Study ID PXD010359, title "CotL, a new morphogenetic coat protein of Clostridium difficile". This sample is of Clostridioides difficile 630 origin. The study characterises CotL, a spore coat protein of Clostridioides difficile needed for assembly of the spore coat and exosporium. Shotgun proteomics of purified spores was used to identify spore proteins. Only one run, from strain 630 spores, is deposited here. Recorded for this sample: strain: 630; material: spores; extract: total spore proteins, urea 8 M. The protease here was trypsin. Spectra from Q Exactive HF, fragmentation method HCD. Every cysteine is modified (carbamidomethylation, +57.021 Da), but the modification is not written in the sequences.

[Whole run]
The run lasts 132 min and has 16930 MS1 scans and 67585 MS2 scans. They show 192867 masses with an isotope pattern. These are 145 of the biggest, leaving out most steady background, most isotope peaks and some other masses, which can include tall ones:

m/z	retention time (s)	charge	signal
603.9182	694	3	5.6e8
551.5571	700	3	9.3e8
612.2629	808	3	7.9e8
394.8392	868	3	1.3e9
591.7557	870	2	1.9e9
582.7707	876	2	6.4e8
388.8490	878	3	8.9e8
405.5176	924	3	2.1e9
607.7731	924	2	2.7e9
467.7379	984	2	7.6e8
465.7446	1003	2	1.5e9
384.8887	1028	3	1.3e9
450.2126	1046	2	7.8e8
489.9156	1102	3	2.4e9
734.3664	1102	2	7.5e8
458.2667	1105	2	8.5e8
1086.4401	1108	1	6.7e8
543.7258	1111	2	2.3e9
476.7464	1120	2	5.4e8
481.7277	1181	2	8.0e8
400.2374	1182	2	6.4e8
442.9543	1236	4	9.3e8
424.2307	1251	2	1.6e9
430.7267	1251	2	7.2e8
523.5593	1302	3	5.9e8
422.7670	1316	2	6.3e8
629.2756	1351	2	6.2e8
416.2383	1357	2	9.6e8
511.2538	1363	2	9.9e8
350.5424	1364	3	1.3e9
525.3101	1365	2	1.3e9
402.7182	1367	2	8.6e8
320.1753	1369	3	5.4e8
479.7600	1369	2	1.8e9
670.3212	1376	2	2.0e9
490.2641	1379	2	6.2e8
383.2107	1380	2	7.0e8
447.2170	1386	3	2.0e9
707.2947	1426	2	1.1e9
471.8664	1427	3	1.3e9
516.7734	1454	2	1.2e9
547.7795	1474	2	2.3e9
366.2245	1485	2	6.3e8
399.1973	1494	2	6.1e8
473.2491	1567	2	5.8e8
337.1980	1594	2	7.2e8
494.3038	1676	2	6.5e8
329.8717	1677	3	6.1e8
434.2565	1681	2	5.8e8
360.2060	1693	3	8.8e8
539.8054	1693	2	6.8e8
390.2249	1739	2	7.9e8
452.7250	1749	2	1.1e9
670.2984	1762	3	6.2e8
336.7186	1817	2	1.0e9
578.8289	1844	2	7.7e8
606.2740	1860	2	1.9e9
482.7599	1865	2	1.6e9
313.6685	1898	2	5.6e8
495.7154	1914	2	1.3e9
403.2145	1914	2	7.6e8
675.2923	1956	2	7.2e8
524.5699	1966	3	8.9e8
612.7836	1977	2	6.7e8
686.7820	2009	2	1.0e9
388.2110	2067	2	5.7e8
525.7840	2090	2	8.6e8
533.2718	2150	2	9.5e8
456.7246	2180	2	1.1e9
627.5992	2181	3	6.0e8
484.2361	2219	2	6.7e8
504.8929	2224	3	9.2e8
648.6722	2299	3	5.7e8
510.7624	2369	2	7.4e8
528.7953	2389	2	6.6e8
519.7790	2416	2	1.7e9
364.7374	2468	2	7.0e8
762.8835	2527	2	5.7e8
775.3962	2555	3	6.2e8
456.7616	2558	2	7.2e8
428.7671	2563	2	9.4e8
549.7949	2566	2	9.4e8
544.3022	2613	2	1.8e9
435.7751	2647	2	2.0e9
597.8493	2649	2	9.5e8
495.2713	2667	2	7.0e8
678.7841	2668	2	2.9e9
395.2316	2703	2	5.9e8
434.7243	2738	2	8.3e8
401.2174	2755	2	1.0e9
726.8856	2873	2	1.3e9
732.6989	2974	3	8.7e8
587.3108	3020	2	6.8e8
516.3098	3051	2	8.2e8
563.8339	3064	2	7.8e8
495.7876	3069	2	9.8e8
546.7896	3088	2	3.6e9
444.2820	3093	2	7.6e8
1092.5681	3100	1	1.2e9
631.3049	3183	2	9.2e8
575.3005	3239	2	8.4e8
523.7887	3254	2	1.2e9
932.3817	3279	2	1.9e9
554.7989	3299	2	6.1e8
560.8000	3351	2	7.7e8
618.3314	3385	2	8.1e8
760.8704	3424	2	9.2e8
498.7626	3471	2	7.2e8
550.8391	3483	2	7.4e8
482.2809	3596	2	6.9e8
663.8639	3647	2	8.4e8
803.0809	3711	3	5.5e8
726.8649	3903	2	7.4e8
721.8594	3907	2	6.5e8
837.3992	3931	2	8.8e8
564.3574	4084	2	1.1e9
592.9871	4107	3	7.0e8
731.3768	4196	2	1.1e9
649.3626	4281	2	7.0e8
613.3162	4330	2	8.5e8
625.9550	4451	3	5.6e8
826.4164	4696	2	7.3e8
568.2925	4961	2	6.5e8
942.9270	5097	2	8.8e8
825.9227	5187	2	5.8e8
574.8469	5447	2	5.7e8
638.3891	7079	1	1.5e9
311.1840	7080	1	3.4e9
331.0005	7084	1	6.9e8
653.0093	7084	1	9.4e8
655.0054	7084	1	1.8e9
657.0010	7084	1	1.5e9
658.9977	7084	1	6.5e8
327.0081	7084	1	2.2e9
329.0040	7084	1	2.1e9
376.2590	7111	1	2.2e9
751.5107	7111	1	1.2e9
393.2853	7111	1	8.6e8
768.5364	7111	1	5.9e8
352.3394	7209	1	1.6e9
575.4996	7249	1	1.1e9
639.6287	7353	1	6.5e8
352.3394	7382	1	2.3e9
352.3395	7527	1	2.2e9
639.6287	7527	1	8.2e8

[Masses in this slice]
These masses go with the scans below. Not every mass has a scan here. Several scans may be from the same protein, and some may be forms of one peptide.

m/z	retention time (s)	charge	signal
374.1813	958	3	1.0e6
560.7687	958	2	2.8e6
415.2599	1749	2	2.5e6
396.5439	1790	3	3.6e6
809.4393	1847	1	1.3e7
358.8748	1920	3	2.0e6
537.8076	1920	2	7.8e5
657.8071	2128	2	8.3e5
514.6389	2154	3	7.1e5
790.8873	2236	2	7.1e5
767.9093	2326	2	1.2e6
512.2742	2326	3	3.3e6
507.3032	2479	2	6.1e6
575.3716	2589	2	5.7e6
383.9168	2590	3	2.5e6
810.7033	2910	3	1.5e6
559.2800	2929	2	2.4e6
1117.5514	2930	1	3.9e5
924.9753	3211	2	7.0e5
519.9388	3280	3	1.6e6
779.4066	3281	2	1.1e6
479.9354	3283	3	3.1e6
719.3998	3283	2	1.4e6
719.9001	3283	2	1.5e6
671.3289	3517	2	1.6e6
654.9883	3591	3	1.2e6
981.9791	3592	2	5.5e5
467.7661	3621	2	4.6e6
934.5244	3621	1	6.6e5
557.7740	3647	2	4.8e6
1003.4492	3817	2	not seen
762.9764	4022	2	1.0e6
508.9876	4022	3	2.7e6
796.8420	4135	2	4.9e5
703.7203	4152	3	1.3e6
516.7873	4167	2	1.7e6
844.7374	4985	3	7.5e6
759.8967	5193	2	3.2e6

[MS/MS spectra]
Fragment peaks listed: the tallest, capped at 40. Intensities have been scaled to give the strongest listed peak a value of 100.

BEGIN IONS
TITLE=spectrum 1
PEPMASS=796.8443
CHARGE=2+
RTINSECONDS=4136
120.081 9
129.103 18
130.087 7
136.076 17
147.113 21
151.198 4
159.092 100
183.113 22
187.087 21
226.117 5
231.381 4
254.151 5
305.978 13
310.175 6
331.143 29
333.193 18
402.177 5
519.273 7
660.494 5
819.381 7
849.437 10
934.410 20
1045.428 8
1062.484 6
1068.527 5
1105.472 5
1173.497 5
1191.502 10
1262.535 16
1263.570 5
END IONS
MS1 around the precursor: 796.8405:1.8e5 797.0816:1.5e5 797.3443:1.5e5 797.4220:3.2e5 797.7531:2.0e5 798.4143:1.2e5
Best candidate: SGWAEQDANDWWK
ID confidence: very strong
Source protein: Xylulose kinase (xylB, Q184Q1)
Annotated peaks: {"y1": 147.11, "y2": 333.19, "y3": 519.27, "y6": 819.38, "y7": 934.41, "y8": 1062.48, "y9": 1191.50, "y10": 1262.54, "b3": 331.14, "b4": 402.18, "y1-H2O": 129.10, "y1-NH3": 130.09, "y8-NH3": 1045.43, "y9-H2O": 1173.50, "imm. W": 159.09}

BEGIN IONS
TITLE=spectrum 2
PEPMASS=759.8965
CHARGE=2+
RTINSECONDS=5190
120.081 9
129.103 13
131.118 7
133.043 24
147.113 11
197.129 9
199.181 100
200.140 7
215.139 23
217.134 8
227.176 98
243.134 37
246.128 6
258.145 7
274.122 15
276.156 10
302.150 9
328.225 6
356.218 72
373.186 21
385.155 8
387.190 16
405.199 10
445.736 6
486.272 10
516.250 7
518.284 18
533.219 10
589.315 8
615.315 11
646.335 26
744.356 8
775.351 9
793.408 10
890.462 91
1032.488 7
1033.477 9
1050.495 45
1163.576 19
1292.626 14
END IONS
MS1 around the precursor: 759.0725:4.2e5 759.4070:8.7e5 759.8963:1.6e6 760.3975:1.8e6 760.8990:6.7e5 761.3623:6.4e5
Best candidate: ILEICPFGAIEEK
ID confidence: very strong
Source protein: Electron transfer flavoprotein subunit alpha (etfA4, Q18B32)
Annotated peaks: {"y1": 147.11, "y2": 276.16, "y3": 405.20, "y4": 518.28, "y5": 589.32, "y6": 646.34, "y7": 793.41, "y8": 890.46, "y8^2": 445.74, "y9": 1050.50, "y10": 1163.58, "y11": 1292.63, "b2": 227.18, "b3": 356.22, "y1-H2O": 129.10, "y2-H2O": 258.15, "y3-H2O": 387.19, "y9-H2O": 1032.49, "y9-NH3": 1033.48, "a2": 199.18, "a3": 328.23, "internal LE-CO": 215.14, "internal LE": 243.13, "internal IC-CO": 246.13, "internal IC": 274.12, "internal PFG": 302.15, "internal PFGA": 373.19, "internal PFGAI": 486.27, "internal LEIC": 516.25, "internal PFGAIE": 615.32, "imm. F": 120.08, "imm. C(cam)": 133.04}

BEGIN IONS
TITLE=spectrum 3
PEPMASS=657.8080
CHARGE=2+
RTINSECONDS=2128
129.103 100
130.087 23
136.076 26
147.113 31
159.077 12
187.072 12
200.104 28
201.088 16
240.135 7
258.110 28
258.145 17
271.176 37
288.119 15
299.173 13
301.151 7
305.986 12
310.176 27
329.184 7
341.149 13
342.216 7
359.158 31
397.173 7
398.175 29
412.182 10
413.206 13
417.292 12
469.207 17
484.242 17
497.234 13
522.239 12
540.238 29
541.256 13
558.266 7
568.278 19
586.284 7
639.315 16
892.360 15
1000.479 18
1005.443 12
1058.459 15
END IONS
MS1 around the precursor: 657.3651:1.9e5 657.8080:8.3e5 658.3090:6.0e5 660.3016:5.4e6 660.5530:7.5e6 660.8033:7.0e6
Best candidate: KQEDMEMIYK
ID confidence: strong
Source protein: Electron transfer flavoprotein subunit alpha (etfA4, Q18B32)
Annotated peaks: {"y1": 147.11, "y2": 310.18, "y8": 1058.46, "b7": 892.36, "b8": 1005.44, "y1-H2O": 129.10, "y1-NH3": 130.09, "b2-NH3": 240.14, "imm. Y": 136.08}

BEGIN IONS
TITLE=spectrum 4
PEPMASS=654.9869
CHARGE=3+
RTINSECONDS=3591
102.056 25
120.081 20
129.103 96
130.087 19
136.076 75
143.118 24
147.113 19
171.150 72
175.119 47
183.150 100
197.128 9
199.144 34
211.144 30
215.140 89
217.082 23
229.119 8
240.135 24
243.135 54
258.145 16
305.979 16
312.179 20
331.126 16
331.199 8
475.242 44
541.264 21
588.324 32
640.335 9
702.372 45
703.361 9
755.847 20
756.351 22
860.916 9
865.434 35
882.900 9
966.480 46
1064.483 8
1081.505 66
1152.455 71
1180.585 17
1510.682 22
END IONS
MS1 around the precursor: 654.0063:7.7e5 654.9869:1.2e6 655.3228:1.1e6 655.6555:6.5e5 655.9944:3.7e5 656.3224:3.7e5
Best candidate: LEPISENVDTYNIYHR
ID confidence: very strong
Source protein: Xylulose kinase (xylB, Q184Q1)
Annotated peaks: {"y1": 175.12, "y2": 312.18, "y3": 475.24, "y4": 588.32, "y5": 702.37, "y6": 865.43, "y7": 966.48, "y8": 1081.51, "y8^2": 541.26, "y9": 1180.59, "y12": 1510.68, "y12^2": 755.85, "y14^2": 860.92, "b2": 243.14, "y8-NH3": 1064.48, "a2": 215.14, "internal PI-CO": 183.15, "internal PI": 211.14, "internal SE": 217.08, "internal SEN": 331.13, "internal PISENV": 640.34, "imm. E": 102.06, "imm. Y": 136.08, "y12^2 13C": 756.35}

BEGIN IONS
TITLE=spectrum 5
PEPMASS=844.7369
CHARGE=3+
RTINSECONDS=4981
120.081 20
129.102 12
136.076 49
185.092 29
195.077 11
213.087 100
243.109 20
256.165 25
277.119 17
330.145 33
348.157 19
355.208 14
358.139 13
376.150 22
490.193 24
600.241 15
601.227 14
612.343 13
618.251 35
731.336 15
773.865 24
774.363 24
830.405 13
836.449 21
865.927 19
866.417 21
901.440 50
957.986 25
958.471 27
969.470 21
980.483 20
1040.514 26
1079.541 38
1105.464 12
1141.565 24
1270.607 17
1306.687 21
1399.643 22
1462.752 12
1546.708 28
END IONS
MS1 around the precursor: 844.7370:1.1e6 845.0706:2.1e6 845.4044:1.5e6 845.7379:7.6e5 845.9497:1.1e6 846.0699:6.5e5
Best candidate: not identified

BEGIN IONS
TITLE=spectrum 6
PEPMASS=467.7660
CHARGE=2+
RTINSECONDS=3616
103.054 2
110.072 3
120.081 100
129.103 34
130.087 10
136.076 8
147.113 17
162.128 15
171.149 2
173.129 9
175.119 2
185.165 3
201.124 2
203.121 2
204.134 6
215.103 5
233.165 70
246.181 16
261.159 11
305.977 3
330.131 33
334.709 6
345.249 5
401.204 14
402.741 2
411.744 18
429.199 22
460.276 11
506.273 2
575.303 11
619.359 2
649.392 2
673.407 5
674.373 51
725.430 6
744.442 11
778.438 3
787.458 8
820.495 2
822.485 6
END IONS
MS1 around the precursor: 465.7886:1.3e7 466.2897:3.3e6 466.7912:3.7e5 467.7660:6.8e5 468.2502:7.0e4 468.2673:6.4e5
Best candidate: FIVDDVVK
ID confidence: very strong
Source protein: S-adenosylmethionine-dependent methyltransferase domain-containing protein (CD630_35810, Q181I3)
Annotated peaks: {"y1": 147.11, "y2": 246.18, "y3": 345.25, "y4": 460.28, "y5": 575.30, "y6": 674.37, "y7": 787.46, "b2": 261.16, "y1-H2O": 129.10, "y1-NH3": 130.09, "a2": 233.17, "internal VD": 215.10, "internal VDD": 330.13, "internal VDDV": 429.20, "imm. F": 120.08}

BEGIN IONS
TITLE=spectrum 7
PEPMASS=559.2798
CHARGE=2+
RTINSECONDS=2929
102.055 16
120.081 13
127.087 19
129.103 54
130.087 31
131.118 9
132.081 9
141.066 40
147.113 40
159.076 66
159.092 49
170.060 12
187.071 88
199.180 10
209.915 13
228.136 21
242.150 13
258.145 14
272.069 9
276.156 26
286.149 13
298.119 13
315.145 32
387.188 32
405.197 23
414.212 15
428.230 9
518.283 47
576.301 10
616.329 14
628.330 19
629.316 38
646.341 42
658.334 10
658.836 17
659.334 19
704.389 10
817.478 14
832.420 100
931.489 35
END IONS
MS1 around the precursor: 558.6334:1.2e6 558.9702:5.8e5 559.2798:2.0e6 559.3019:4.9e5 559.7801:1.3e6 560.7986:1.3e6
Best candidate: GEVWQIEEK
ID confidence: very strong
Source protein: S-adenosylmethionine-dependent methyltransferase domain-containing protein (CD630_35810, Q181I3)
Annotated peaks: {"y1": 147.11, "y2": 276.16, "y3": 405.20, "y4": 518.28, "y5": 646.34, "y6": 832.42, "y7": 931.49, "b2": 187.07, "y1-H2O": 129.10, "y1-NH3": 130.09, "y3-H2O": 387.19, "y5-H2O": 628.33, "y5-NH3": 629.32, "a2": 159.08, "a3": 258.15, "internal QI": 242.15, "internal WQ": 315.15, "internal VWQ": 414.21, "internal WQI": 428.23, "imm. E": 102.06, "imm. W": 159.09}
Looks chimeric with: GGIIQCEVLKDNTVK (3+), giving b3 228.14, y5 576.30, y6 704.39, y7 817.48

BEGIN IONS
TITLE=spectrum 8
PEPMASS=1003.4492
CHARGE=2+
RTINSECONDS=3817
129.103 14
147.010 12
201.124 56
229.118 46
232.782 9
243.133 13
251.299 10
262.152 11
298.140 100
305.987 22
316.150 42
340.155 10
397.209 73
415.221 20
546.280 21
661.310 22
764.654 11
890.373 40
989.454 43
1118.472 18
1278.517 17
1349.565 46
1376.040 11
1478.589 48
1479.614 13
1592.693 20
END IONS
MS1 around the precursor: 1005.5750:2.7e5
Best candidate: DISVIEACEVNDDFHSR
ID confidence: very strong
Source protein: tRNA pseudouridine synthase A (truA1, Q18CJ2)
Annotated peaks: {"y2": 262.15, "y4": 546.28, "y5": 661.31, "y7": 890.37, "y8": 989.45, "y9": 1118.47, "y10": 1278.52, "y11": 1349.57, "y12": 1478.59, "b2": 229.12, "b3": 316.15, "b4": 415.22, "b3-H2O": 298.14, "b4-H2O": 397.21, "a2": 201.12, "internal IE": 243.13}

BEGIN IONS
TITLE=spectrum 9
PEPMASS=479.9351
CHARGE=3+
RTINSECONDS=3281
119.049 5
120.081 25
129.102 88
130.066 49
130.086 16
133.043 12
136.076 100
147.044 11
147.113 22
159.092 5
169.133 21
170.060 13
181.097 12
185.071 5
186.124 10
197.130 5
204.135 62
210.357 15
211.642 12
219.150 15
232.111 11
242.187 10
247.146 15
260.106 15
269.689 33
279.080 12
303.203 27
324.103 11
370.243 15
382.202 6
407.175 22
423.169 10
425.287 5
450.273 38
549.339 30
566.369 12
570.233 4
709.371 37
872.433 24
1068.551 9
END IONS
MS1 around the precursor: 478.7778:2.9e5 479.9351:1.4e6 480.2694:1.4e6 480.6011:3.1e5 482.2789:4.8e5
Best candidate: IKQPVYCVFVGK
ID confidence: very strong
Source protein: Electron transfer flavoprotein subunit alpha (etfA4, Q18B32)
Annotated peaks: {"y1": 147.11, "y2": 204.14, "y3": 303.20, "y4": 450.27, "y5": 549.34, "y6": 709.37, "y7": 872.43, "y9": 1068.55, "b2": 242.19, "b3": 370.24, "b5": 566.37, "y1-H2O": 129.10, "y1-NH3": 130.09, "y2-H2O": 186.12, "internal PV-CO": 169.13, "internal PV": 197.13, "internal VF-CO": 219.15, "internal CV-CO": 232.11, "internal VF": 247.15, "internal CV": 260.11, "internal YC": 324.10, "internal CVF": 407.18, "internal VYC": 423.17, "imm. F": 120.08, "imm. C(cam)": 133.04, "imm. Y": 136.08}

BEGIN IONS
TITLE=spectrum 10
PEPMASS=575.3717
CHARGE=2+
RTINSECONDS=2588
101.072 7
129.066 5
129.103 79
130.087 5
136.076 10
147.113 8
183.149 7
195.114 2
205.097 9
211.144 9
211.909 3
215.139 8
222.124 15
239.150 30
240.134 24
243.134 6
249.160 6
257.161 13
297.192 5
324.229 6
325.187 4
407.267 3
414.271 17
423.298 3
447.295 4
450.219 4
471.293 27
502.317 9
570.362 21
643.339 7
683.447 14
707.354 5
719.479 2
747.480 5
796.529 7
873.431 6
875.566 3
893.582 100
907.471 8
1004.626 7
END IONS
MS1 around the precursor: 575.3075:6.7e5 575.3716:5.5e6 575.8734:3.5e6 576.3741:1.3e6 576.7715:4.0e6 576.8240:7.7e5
Best candidate: KQPLIVGPGIK
ID confidence: very strong
Source protein: Type III pantothenate kinase (coaX, Q181F7)
Annotated peaks: {"y1": 147.11, "y4": 414.27, "y5": 471.29, "y6": 570.36, "y7": 683.45, "y8": 796.53, "y9": 893.58, "y9^2": 447.30, "b2": 257.16, "b10^2": 502.32, "y1-H2O": 129.10, "y1-NH3": 130.09, "b2-H2O": 239.15, "b2-NH3": 240.13, "internal PL-CO": 183.15, "internal PL": 211.14, "internal PLI": 324.23, "internal GPGI": 325.19, "internal PLIV": 423.30, "imm. Q": 101.07}

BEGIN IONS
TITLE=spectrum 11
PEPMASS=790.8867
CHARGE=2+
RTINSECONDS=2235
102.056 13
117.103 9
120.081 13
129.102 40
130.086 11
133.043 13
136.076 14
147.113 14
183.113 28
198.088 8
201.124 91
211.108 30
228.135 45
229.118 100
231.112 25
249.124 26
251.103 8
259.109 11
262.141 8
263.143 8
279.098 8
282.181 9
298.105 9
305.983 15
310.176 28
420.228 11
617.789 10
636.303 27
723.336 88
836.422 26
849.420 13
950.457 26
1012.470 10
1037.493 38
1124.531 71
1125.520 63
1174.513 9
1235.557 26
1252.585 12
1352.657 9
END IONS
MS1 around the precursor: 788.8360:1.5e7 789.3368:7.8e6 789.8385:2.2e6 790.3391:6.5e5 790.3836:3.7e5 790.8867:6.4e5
Best candidate: EVVQSSNISSECIK via the M+1 peak
ID confidence: very strong
Source protein: Xylulose kinase (xylB, Q184Q1)
Annotated peaks: {"y1": 147.11, "y3": 420.23, "y5": 636.30, "y6": 723.34, "y7": 836.42, "y8": 950.46, "y9": 1037.49, "y10": 1124.53, "y11": 1252.59, "b2": 229.12, "y1-H2O": 129.10, "y1-NH3": 130.09, "y11-NH3": 1235.56, "y11-H2O^2": 617.79, "b2-H2O": 211.11, "b3-H2O": 310.18, "a1": 102.06, "a2": 201.12, "internal VQ": 228.14, "imm. C(cam)": 133.04}

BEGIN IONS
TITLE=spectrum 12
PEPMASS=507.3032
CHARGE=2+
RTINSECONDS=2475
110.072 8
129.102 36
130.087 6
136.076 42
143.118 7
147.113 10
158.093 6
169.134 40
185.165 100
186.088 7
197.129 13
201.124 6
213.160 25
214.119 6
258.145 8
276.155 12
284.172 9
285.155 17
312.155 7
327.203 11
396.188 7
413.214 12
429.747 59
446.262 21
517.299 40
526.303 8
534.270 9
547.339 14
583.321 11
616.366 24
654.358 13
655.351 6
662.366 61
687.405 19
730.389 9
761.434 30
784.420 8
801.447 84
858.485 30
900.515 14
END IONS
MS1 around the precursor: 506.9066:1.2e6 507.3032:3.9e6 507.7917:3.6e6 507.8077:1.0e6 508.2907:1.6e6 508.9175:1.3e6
Best candidate: IVNAVAGIEK
ID confidence: very strong
Source protein: Type III pantothenate kinase (coaX, Q181F7)
Annotated peaks: {"y1": 147.11, "y2": 276.16, "y4": 446.26, "y5": 517.30, "y6": 616.37, "y7": 687.41, "y8": 801.45, "y9": 900.52, "b2": 213.16, "b3": 327.20, "y1-H2O": 129.10, "y1-NH3": 130.09, "y2-H2O": 258.15, "y8-NH3": 784.42, "a2": 185.17, "internal NA-CO": 158.09, "internal NA": 186.09, "internal VN": 214.12, "internal VNA": 285.16}
Looks chimeric with: GVPVDMLRK (2+), giving y4 547.34, y5 662.37, y6 761.43, y7 858.49

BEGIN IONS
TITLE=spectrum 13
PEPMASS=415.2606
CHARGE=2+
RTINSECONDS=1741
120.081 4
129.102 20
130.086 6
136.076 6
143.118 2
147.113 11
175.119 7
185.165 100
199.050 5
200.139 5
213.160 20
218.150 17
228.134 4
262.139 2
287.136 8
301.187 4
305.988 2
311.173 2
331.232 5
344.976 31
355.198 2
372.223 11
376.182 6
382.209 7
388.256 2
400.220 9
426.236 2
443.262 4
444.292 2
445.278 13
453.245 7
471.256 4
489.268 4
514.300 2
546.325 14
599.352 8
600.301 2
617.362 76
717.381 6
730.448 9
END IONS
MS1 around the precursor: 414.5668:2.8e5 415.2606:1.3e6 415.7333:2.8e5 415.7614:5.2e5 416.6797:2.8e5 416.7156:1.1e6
Best candidate: VIATGGLAK
ID confidence: very strong
Source protein: Type III pantothenate kinase (coaX, Q181F7)
Annotated peaks: {"y1": 147.11, "y2": 218.15, "y3": 331.23, "y4": 388.26, "y5": 445.28, "y6": 546.33, "y7": 617.36, "y8": 730.45, "b2": 213.16, "y1-H2O": 129.10, "y1-NH3": 130.09, "y2-H2O": 200.14, "y7-H2O": 599.35, "a2": 185.17, "internal GGL": 228.13, "internal ATGG": 287.14}

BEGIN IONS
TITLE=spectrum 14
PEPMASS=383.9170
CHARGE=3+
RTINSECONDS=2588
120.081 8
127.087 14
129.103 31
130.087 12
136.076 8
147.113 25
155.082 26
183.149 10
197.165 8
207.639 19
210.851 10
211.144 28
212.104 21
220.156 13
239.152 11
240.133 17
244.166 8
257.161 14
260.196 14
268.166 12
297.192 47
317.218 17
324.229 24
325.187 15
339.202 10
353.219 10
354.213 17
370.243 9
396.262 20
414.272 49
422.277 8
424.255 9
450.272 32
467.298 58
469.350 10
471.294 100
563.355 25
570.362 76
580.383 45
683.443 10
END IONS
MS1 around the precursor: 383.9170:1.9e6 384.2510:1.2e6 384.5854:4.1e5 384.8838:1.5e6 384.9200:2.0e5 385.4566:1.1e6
Same neutral mass as scan 10, at another charge and at about the same time. The peaks in common include scan 10's b2, y1, y4, y5, y6 and y7.
Best candidate: KQPLIVGPGIK
ID confidence: very strong
Source protein: Type III pantothenate kinase (coaX, Q181F7)
Annotated peaks: {"y1": 147.11, "y2": 260.20, "y3": 317.22, "y4": 414.27, "y4^2": 207.64, "y5": 471.29, "y6": 570.36, "y7": 683.44, "b2": 257.16, "b3": 354.21, "b4": 467.30, "b5": 580.38, "y1-H2O": 129.10, "y1-NH3": 130.09, "y4-H2O": 396.26, "b2-H2O": 239.15, "b2-NH3": 240.13, "b2-H2O^2": 120.08, "b4-NH3": 450.27, "b5-NH3": 563.36, "internal GP-CO": 127.09, "internal GP": 155.08, "internal PL-CO": 183.15, "internal PL": 211.14, "internal GPG": 212.10, "internal PGI": 268.17, "internal PLI": 324.23, "internal GPGI": 325.19, "internal QPL": 339.20}

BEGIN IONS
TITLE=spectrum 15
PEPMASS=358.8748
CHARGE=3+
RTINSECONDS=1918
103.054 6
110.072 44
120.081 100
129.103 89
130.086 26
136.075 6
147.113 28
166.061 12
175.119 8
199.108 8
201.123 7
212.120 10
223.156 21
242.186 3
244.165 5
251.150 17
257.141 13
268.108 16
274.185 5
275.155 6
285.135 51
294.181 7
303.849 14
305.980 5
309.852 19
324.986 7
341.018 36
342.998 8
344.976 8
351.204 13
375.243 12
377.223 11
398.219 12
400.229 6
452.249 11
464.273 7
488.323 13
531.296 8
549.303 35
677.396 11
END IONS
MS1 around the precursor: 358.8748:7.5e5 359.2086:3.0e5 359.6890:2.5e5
Best candidate: FHIKPTGFK
ID confidence: very strong
Source protein: S-adenosylmethionine-dependent methyltransferase domain-containing protein (CD630_35810, Q181I3)
Annotated peaks: {"y1": 147.11, "y2": 294.18, "y3": 351.20, "y4": 452.25, "y5": 549.30, "y5^2": 275.16, "y6": 677.40, "y8^2": 464.27, "y8^3": 309.85, "b2": 285.14, "b3": 398.22, "y1-H2O": 129.10, "y1-NH3": 130.09, "y5-H2O": 531.30, "a2": 257.14, "internal PT": 199.11, "internal HI-CO": 223.16, "internal IK": 242.19, "internal HI": 251.15, "imm. H": 110.07, "imm. F": 120.08}

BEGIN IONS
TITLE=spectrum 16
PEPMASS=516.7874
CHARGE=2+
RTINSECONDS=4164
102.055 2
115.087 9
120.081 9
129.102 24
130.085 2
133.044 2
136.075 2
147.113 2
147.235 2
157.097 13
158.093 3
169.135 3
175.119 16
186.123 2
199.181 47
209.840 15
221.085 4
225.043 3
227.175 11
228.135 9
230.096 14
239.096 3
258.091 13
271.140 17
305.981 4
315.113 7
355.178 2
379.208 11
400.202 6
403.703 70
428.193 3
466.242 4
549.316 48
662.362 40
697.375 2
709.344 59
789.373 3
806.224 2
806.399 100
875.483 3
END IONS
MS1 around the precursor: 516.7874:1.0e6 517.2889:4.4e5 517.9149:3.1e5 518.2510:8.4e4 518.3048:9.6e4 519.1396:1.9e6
Best candidate: ILPCGIFGR
ID confidence: strong
Source protein: S-adenosylmethionine-dependent methyltransferase domain-containing protein (CD630_35810, Q181I3)
Annotated peaks: {"y1": 175.12, "y3": 379.21, "y5": 549.32, "y6": 709.34, "y6^2": 355.18, "y7": 806.40, "y7^2": 403.70, "b2": 227.18, "y1-NH3": 158.09, "y7-NH3": 789.37, "a2": 199.18, "internal PC-CO": 230.10, "internal PC": 258.09, "internal PCG": 315.11, "internal LPCG": 428.19, "imm. F": 120.08, "imm. C(cam)": 133.04}

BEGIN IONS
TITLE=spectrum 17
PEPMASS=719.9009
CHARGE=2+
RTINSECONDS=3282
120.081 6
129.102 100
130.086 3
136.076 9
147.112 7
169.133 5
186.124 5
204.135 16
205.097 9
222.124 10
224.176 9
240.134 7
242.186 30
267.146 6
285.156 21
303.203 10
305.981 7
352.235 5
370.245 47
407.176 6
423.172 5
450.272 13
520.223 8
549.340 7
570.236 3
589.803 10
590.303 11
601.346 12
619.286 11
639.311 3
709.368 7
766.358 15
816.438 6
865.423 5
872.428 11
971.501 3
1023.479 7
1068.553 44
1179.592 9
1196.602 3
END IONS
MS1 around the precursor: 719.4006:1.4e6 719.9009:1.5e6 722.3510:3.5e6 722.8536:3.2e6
Best candidate: IKQPVYCVFVGK via the M+1 peak
ID confidence: very strong
Source protein: Electron transfer flavoprotein subunit alpha (etfA4, Q18B32)
Annotated peaks: {"y1": 147.11, "y2": 204.14, "y3": 303.20, "y4": 450.27, "y5": 549.34, "y6": 709.37, "y7": 872.43, "y8": 971.50, "y9": 1068.55, "y10": 1196.60, "b2": 242.19, "b3": 370.25, "y1-H2O": 129.10, "y1-NH3": 130.09, "y2-H2O": 186.12, "y10-NH3": 1179.59, "y10-NH3^2": 590.30, "b2-H2O": 224.18, "b3-H2O": 352.24, "internal CVF": 407.18, "internal VYC": 423.17, "internal PVYC": 520.22, "internal YCVF": 570.24, "internal PVYCV": 619.29, "internal PVYCVF": 766.36, "imm. F": 120.08, "imm. Y": 136.08}

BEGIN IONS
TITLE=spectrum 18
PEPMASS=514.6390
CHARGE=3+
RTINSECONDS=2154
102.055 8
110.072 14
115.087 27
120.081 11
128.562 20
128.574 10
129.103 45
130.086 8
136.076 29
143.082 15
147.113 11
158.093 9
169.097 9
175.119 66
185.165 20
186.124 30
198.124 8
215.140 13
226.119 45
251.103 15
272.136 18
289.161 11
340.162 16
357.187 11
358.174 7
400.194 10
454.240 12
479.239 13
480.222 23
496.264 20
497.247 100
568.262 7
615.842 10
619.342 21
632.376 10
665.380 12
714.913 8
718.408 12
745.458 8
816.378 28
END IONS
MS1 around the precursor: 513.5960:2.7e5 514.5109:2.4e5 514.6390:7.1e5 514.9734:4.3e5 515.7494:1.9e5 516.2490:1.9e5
Best candidate: IVVNQDKITDLKR
ID confidence: strong
Source protein: Electron transfer flavoprotein subunit alpha (etfA4, Q18B32)
Annotated peaks: {"y1": 175.12, "y5": 632.38, "y6": 745.46, "y10^2": 615.84, "y11^2": 665.38, "y12^2": 714.91, "y1-NH3": 158.09, "a2": 185.17}

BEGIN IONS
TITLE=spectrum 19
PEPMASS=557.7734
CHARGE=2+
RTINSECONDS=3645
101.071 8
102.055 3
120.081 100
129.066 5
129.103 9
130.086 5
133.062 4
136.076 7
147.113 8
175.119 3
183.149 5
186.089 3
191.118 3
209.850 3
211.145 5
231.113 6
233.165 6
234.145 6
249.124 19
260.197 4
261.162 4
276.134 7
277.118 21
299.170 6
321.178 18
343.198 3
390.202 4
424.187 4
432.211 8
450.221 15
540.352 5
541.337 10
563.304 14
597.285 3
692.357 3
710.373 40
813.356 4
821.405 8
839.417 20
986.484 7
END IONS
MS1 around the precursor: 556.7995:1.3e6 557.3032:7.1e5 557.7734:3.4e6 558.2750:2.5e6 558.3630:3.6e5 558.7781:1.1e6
Best candidate: GAFEFIESSK
ID confidence: very strong
Source protein: Electron transfer flavoprotein subunit alpha (etfA4, Q18B32)
Annotated peaks: {"y1": 147.11, "y2": 234.15, "y3": 321.18, "y4": 450.22, "y5": 563.30, "y6": 710.37, "y7": 839.42, "y8": 986.48, "b2": 129.07, "b3": 276.13, "y1-H2O": 129.10, "y1-NH3": 130.09, "y4-H2O": 432.21, "y6-H2O": 692.36, "y7-H2O": 821.41, "a2": 101.07, "internal FI-CO": 233.17, "internal FE-CO": 249.12, "internal FI": 261.16, "internal FE": 277.12, "internal EFI": 390.20, "internal FEF": 424.19, "imm. E": 102.06, "imm. F": 120.08}

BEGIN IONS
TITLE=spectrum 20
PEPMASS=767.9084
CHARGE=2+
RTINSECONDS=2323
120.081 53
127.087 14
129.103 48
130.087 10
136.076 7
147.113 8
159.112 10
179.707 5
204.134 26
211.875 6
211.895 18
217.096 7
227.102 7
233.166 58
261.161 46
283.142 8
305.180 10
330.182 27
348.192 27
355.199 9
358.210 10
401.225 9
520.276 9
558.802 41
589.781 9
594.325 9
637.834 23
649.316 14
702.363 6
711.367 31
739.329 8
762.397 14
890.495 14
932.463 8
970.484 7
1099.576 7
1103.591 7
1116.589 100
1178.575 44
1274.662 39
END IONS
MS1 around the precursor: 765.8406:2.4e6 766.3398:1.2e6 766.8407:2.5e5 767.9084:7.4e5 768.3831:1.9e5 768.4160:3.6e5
Best candidate: IFSAPEKIENTTGK
ID confidence: very strong
Source protein: Electron transfer flavoprotein subunit alpha (etfA4, Q18B32)
Annotated peaks: {"y1": 147.11, "y2": 204.13, "y3": 305.18, "y5": 520.28, "y6": 649.32, "y7": 762.40, "y8": 890.50, "y10": 1116.59, "y10^2": 558.80, "y11^2": 594.33, "y12": 1274.66, "y12^2": 637.83, "y13^2": 711.37, "b2": 261.16, "b3": 348.19, "y1-H2O": 129.10, "y1-NH3": 130.09, "y10-NH3": 1099.58, "y13-H2O^2": 702.36, "b3-H2O": 330.18, "a2": 233.17, "internal PE": 227.10, "internal PEK": 355.20, "imm. F": 120.08}

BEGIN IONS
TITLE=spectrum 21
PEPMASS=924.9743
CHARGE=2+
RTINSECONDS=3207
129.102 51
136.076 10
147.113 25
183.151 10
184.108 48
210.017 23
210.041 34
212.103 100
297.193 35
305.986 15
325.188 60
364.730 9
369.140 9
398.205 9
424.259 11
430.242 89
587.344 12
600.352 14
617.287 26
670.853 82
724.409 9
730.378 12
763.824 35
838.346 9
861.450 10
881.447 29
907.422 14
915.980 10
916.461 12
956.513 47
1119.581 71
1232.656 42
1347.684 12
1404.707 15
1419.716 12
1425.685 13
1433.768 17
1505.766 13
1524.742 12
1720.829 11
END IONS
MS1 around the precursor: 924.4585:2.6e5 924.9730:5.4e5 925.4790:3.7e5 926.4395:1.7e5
Best candidate: KTNTGDIYGGELGIPASR
ID confidence: very strong
Source protein: S-adenosylmethionine-dependent methyltransferase domain-containing protein (CD630_35810, Q181I3)
Annotated peaks: {"y4": 430.24, "y6": 600.35, "y10": 956.51, "y11": 1119.58, "y12": 1232.66, "y13": 1347.68, "y14": 1404.71, "y15": 1505.77, "y17": 1720.83, "b6": 617.29, "b7": 730.38, "b14": 1419.72, "parent-H2O^2": 915.98, "parent-NH3^2": 916.46, "imm. Y": 136.08}

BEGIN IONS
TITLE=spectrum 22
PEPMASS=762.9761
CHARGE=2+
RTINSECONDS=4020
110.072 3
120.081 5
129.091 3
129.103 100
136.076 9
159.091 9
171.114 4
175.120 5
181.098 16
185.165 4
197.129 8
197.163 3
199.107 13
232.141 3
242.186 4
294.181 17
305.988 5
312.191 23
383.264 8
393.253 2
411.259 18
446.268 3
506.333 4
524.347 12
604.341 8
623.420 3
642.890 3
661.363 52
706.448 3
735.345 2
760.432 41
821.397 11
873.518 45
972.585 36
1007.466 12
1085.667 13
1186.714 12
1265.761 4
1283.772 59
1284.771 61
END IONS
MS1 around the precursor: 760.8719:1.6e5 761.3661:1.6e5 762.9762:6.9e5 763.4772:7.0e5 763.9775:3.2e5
Best candidate: IKPTIVLVGGTTLGR
ID confidence: very strong
Source protein: Electron transfer flavoprotein subunit alpha (etfA4, Q18B32)
Annotated peaks: {"y1": 175.12, "y2": 232.14, "y4": 446.27, "y6": 604.34, "y7": 661.36, "y8": 760.43, "y9": 873.52, "y10": 972.59, "y11": 1085.67, "y12": 1186.71, "y13": 1283.77, "b2": 242.19, "b7^2": 383.26, "y13-H2O": 1265.76, "internal LG": 171.11, "internal PT-H2O": 181.10, "internal PT": 199.11, "internal PTI-H2O": 294.18, "internal PTI": 312.19, "internal PTIV": 411.26, "internal PTIVL": 524.35, "y13 13C": 1284.77}

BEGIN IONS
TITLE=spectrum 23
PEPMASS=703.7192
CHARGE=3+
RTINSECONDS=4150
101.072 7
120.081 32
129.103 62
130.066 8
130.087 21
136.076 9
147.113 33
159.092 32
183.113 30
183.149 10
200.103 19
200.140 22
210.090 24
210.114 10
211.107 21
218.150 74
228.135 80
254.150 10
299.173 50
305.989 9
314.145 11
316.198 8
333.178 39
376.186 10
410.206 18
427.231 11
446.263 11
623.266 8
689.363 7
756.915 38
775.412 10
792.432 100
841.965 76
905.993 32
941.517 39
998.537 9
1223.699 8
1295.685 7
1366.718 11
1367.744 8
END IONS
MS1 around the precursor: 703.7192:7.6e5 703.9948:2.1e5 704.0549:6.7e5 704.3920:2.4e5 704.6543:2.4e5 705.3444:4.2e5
Best candidate: LNAQVAGTRPVIEAGWIDAK
ID confidence: very strong
Source protein: Electron transfer flavoprotein subunit alpha (etfA4, Q18B32)
Annotated peaks: {"y1": 147.11, "y2": 218.15, "y3": 333.18, "y4": 446.26, "y6": 689.36, "y14^2": 756.92, "y15^2": 792.43, "y16^2": 841.97, "y17^2": 905.99, "y18^2": 941.52, "y19^2": 998.54, "b2": 228.14, "b3": 299.17, "b4": 427.23, "y1-H2O": 129.10, "y1-NH3": 130.09, "b2-NH3": 211.11, "b4-NH3": 410.21, "a2": 200.14, "internal AQ": 200.10, "internal NAQ": 314.15, "imm. Q": 101.07, "imm. W": 159.09}

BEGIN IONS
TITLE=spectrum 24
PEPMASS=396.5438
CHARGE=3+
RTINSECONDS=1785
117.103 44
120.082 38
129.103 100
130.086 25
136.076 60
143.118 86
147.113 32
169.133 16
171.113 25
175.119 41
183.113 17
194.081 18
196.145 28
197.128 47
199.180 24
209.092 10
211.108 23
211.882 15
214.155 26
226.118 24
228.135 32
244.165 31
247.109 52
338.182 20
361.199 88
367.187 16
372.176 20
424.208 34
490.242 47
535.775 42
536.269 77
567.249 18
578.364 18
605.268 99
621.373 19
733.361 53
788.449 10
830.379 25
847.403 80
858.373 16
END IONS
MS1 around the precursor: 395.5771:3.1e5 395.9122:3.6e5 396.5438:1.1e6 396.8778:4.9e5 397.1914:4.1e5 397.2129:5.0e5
Best candidate: VQINKDEWR
ID confidence: very strong
Source protein: Electron transfer flavoprotein subunit alpha (etfA4, Q18B32)
Annotated peaks: {"y1": 175.12, "y2": 361.20, "y3": 490.24, "y4": 605.27, "y5": 733.36, "y5^2": 367.19, "y6": 847.40, "y6^2": 424.21, "b2": 228.14, "y6-NH3": 830.38, "y8-H2O^2": 535.78, "y8-NH3^2": 536.27, "b2-NH3": 211.11}

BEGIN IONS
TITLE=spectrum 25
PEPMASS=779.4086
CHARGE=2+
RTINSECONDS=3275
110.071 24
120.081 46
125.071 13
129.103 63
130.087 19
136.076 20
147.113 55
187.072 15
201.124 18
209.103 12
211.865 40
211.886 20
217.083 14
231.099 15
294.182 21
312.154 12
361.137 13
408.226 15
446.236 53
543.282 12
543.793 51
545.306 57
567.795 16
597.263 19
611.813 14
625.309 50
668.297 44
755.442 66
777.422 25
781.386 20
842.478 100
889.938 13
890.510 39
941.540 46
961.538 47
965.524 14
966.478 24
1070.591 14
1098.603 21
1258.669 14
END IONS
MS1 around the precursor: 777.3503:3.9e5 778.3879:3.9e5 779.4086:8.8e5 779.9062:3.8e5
Best candidate: TDSGVHAIGQIANFK
ID confidence: strong
Source protein: tRNA pseudouridine synthase A (truA1, Q18CJ2)
Annotated peaks: {"y1": 147.11, "y2": 294.18, "y3": 408.23, "y7": 777.42, "y8": 890.51, "y9": 961.54, "y10": 1098.60, "b2": 217.08, "b4": 361.14, "b6": 597.26, "b7": 668.30, "b8": 781.39, "b10": 966.48, "y1-H2O": 129.10, "y1-NH3": 130.09, "imm. H": 110.07, "imm. F": 120.08}

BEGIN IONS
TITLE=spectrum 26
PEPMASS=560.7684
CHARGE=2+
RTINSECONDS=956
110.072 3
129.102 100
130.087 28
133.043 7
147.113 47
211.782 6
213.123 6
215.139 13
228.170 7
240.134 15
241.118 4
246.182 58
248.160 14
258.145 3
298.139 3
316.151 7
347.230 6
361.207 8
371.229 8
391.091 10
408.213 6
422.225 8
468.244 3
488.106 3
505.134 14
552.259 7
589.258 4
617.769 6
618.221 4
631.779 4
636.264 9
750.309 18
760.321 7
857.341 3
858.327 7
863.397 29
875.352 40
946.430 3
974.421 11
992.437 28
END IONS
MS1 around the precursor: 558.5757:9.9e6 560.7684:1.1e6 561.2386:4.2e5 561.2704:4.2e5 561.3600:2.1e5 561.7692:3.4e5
Best candidate: KELNCDDVK
ID confidence: very strong
Source protein: Type III pantothenate kinase (coaX, Q181F7)
Annotated peaks: {"y1": 147.11, "y2": 246.18, "y3": 361.21, "y5": 636.26, "y6": 750.31, "y7": 863.40, "y8": 992.44, "b2": 258.15, "b3": 371.23, "b6": 760.32, "b7": 875.35, "b8": 974.42, "y1-H2O": 129.10, "y1-NH3": 130.09, "y2-H2O": 228.17, "b2-H2O": 240.13, "b2-NH3": 241.12, "b4-NH3": 468.24, "b7-H2O": 857.34, "b7-NH3": 858.33, "a8": 946.43, "parent-NH3^2": 552.26, "internal CDD": 391.09, "internal NCDD": 505.13, "imm. C(cam)": 133.04}

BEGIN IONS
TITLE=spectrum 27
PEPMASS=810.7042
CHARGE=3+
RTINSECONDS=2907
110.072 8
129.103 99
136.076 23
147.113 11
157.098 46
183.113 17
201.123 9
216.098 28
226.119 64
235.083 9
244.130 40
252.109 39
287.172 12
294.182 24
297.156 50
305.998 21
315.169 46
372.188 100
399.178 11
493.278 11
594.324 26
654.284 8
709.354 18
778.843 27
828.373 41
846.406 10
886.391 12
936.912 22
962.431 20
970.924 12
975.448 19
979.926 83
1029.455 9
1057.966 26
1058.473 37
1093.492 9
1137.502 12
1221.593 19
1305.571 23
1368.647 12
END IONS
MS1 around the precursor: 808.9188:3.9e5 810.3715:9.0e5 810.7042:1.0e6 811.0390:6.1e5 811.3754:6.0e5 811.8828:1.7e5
Best candidate: no reliable match

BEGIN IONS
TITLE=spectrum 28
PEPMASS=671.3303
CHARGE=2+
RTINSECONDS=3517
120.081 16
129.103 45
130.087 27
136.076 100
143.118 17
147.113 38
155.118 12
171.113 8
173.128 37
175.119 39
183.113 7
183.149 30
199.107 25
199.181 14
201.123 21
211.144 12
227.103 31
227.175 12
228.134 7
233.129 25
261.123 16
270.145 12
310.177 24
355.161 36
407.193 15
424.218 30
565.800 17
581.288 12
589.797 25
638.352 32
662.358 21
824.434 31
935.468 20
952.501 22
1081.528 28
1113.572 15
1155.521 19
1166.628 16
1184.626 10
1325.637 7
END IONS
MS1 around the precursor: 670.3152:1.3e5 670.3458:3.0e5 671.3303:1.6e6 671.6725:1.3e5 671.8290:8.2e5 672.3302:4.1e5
Best candidate: YPEQWTINYK
ID confidence: very strong
Source protein: S-adenosylmethionine-dependent methyltransferase domain-containing protein (CD630_35810, Q181I3)
Annotated peaks: {"y1": 147.11, "y2": 310.18, "y3": 424.22, "y5": 638.35, "y6": 824.43, "y7": 952.50, "y8": 1081.53, "y9^2": 589.80, "b2": 261.12, "y1-H2O": 129.10, "y1-NH3": 130.09, "y3-NH3": 407.19, "y7-NH3": 935.47, "y9-NH3^2": 581.29, "a2": 233.13, "internal PE-CO": 199.11, "internal PE": 227.10, "internal IN": 228.13, "internal PEQ": 355.16, "imm. Y": 136.08}

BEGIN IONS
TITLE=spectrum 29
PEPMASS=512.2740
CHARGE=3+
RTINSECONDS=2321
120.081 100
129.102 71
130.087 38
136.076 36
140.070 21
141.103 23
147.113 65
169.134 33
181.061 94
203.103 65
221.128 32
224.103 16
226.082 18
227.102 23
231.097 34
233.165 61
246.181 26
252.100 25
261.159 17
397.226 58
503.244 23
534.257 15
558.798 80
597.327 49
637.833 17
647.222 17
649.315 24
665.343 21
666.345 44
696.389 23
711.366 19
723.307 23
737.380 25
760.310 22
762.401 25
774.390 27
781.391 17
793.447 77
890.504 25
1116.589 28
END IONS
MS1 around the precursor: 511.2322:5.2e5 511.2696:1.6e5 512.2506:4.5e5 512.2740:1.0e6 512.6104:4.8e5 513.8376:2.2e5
The same neutral mass as scan 20, at another charge and at about the same time. The peaks in common include that scan's b2, y1, y6, y7, y10, y10^2, y12^2 and y13^2.
Best candidate: IFSAPEKIENTTGK
ID confidence: very strong
Source protein: Electron transfer flavoprotein subunit alpha (etfA4, Q18B32)
Annotated peaks: {"y1": 147.11, "y6": 649.32, "y7": 762.40, "y10": 1116.59, "y10^2": 558.80, "y12^2": 637.83, "y13^2": 711.37, "b2": 261.16, "b12^2": 666.35, "y1-H2O": 129.10, "y1-NH3": 130.09, "y5-NH3": 503.24, "a2": 233.17, "internal PEKIE": 597.33, "imm. F": 120.08}

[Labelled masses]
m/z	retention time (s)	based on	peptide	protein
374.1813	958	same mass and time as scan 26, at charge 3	KELNCDDVK	coaX
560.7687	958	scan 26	KELNCDDVK	coaX
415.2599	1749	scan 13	VIATGGLAK	coaX
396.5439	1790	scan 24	VQINKDEWR	etfA4
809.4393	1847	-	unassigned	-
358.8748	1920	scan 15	FHIKPTGFK	S-adenosylmethionine-dependent methyltransferase domain-containing protein (Q181I3)
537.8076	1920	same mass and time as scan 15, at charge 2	FHIKPTGFK	S-adenosylmethionine-dependent methyltransferase domain-containing protein (Q181I3)
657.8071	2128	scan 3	KQEDMEMIYK	etfA4
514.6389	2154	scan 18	IVVNQDKITDLKR	etfA4
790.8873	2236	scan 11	EVVQSSNISSECIK via the M+1 peak	xylB
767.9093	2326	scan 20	IFSAPEKIENTTGK	etfA4
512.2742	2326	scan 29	IFSAPEKIENTTGK	etfA4
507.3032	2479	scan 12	IVNAVAGIEK	coaX
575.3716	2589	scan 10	KQPLIVGPGIK	coaX
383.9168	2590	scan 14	KQPLIVGPGIK	coaX
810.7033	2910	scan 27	unassigned	-
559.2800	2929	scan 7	GEVWQIEEK	S-adenosylmethionine-dependent methyltransferase domain-containing protein (Q181I3)
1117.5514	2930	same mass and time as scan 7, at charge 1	GEVWQIEEK	S-adenosylmethionine-dependent methyltransferase domain-containing protein (Q181I3)
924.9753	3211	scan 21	KTNTGDIYGGELGIPASR	S-adenosylmethionine-dependent methyltransferase domain-containing protein (Q181I3)
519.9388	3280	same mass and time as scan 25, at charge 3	TDSGVHAIGQIANFK	truA1
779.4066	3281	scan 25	TDSGVHAIGQIANFK	truA1
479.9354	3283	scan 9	IKQPVYCVFVGK	etfA4
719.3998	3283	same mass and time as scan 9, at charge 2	IKQPVYCVFVGK	etfA4
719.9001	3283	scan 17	IKQPVYCVFVGK via the M+1 peak	etfA4
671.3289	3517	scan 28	YPEQWTINYK	S-adenosylmethionine-dependent methyltransferase domain-containing protein (Q181I3)
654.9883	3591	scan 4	LEPISENVDTYNIYHR	xylB
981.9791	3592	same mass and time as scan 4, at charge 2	LEPISENVDTYNIYHR	xylB
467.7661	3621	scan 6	FIVDDVVK	S-adenosylmethionine-dependent methyltransferase domain-containing protein (Q181I3)
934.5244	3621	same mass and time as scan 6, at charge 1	FIVDDVVK	S-adenosylmethionine-dependent methyltransferase domain-containing protein (Q181I3)
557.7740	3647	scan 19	GAFEFIESSK	etfA4
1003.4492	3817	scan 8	DISVIEACEVNDDFHSR	truA1
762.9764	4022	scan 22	IKPTIVLVGGTTLGR	etfA4
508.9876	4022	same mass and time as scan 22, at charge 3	IKPTIVLVGGTTLGR	etfA4
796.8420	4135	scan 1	SGWAEQDANDWWK	xylB
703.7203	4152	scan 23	LNAQVAGTRPVIEAGWIDAK	etfA4
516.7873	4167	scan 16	ILPCGIFGR	S-adenosylmethionine-dependent methyltransferase domain-containing protein (Q181I3)
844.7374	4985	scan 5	unassigned	-
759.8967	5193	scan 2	ILEICPFGAIEEK	etfA4

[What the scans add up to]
- Scans 1, 4 and 11: 3 peptides of Xylulose kinase (xylB, Q184Q1). These scans cover residues 40-52, 60-73 and 473-488 of its 514 residues.
- Scans 2, 3, 9, 17, 18, 19, 20, 22, 23, 24 and 29: 9 peptides of Electron transfer flavoprotein subunit alpha (etfA4, Q18B32). These scans cover residues 4-29, 52-70, 101-112, 156-170, 230-243, 287-296 and 301-320 of its 406 residues.
- Scans 6, 7, 15, 16, 21 and 28: 6 peptides of S-adenosylmethionine-dependent methyltransferase domain-containing protein (CD630_35810, Q181I3). These scans cover residues 71-80, 84-92, 170-177, 205-213, 257-274 and 278-286 of its 290 residues.
- Scans 8 and 25: 2 peptides of tRNA pseudouridine synthase A (truA1, Q18CJ2). These scans cover residues 51-65 and 86-102 of its 243 residues.
- Scans 10, 12, 13, 14 and 26: 4 peptides of Type III pantothenate kinase (coaX, Q181F7). These scans cover residues 83-93, 111-120 and 209-226 of its 256 residues.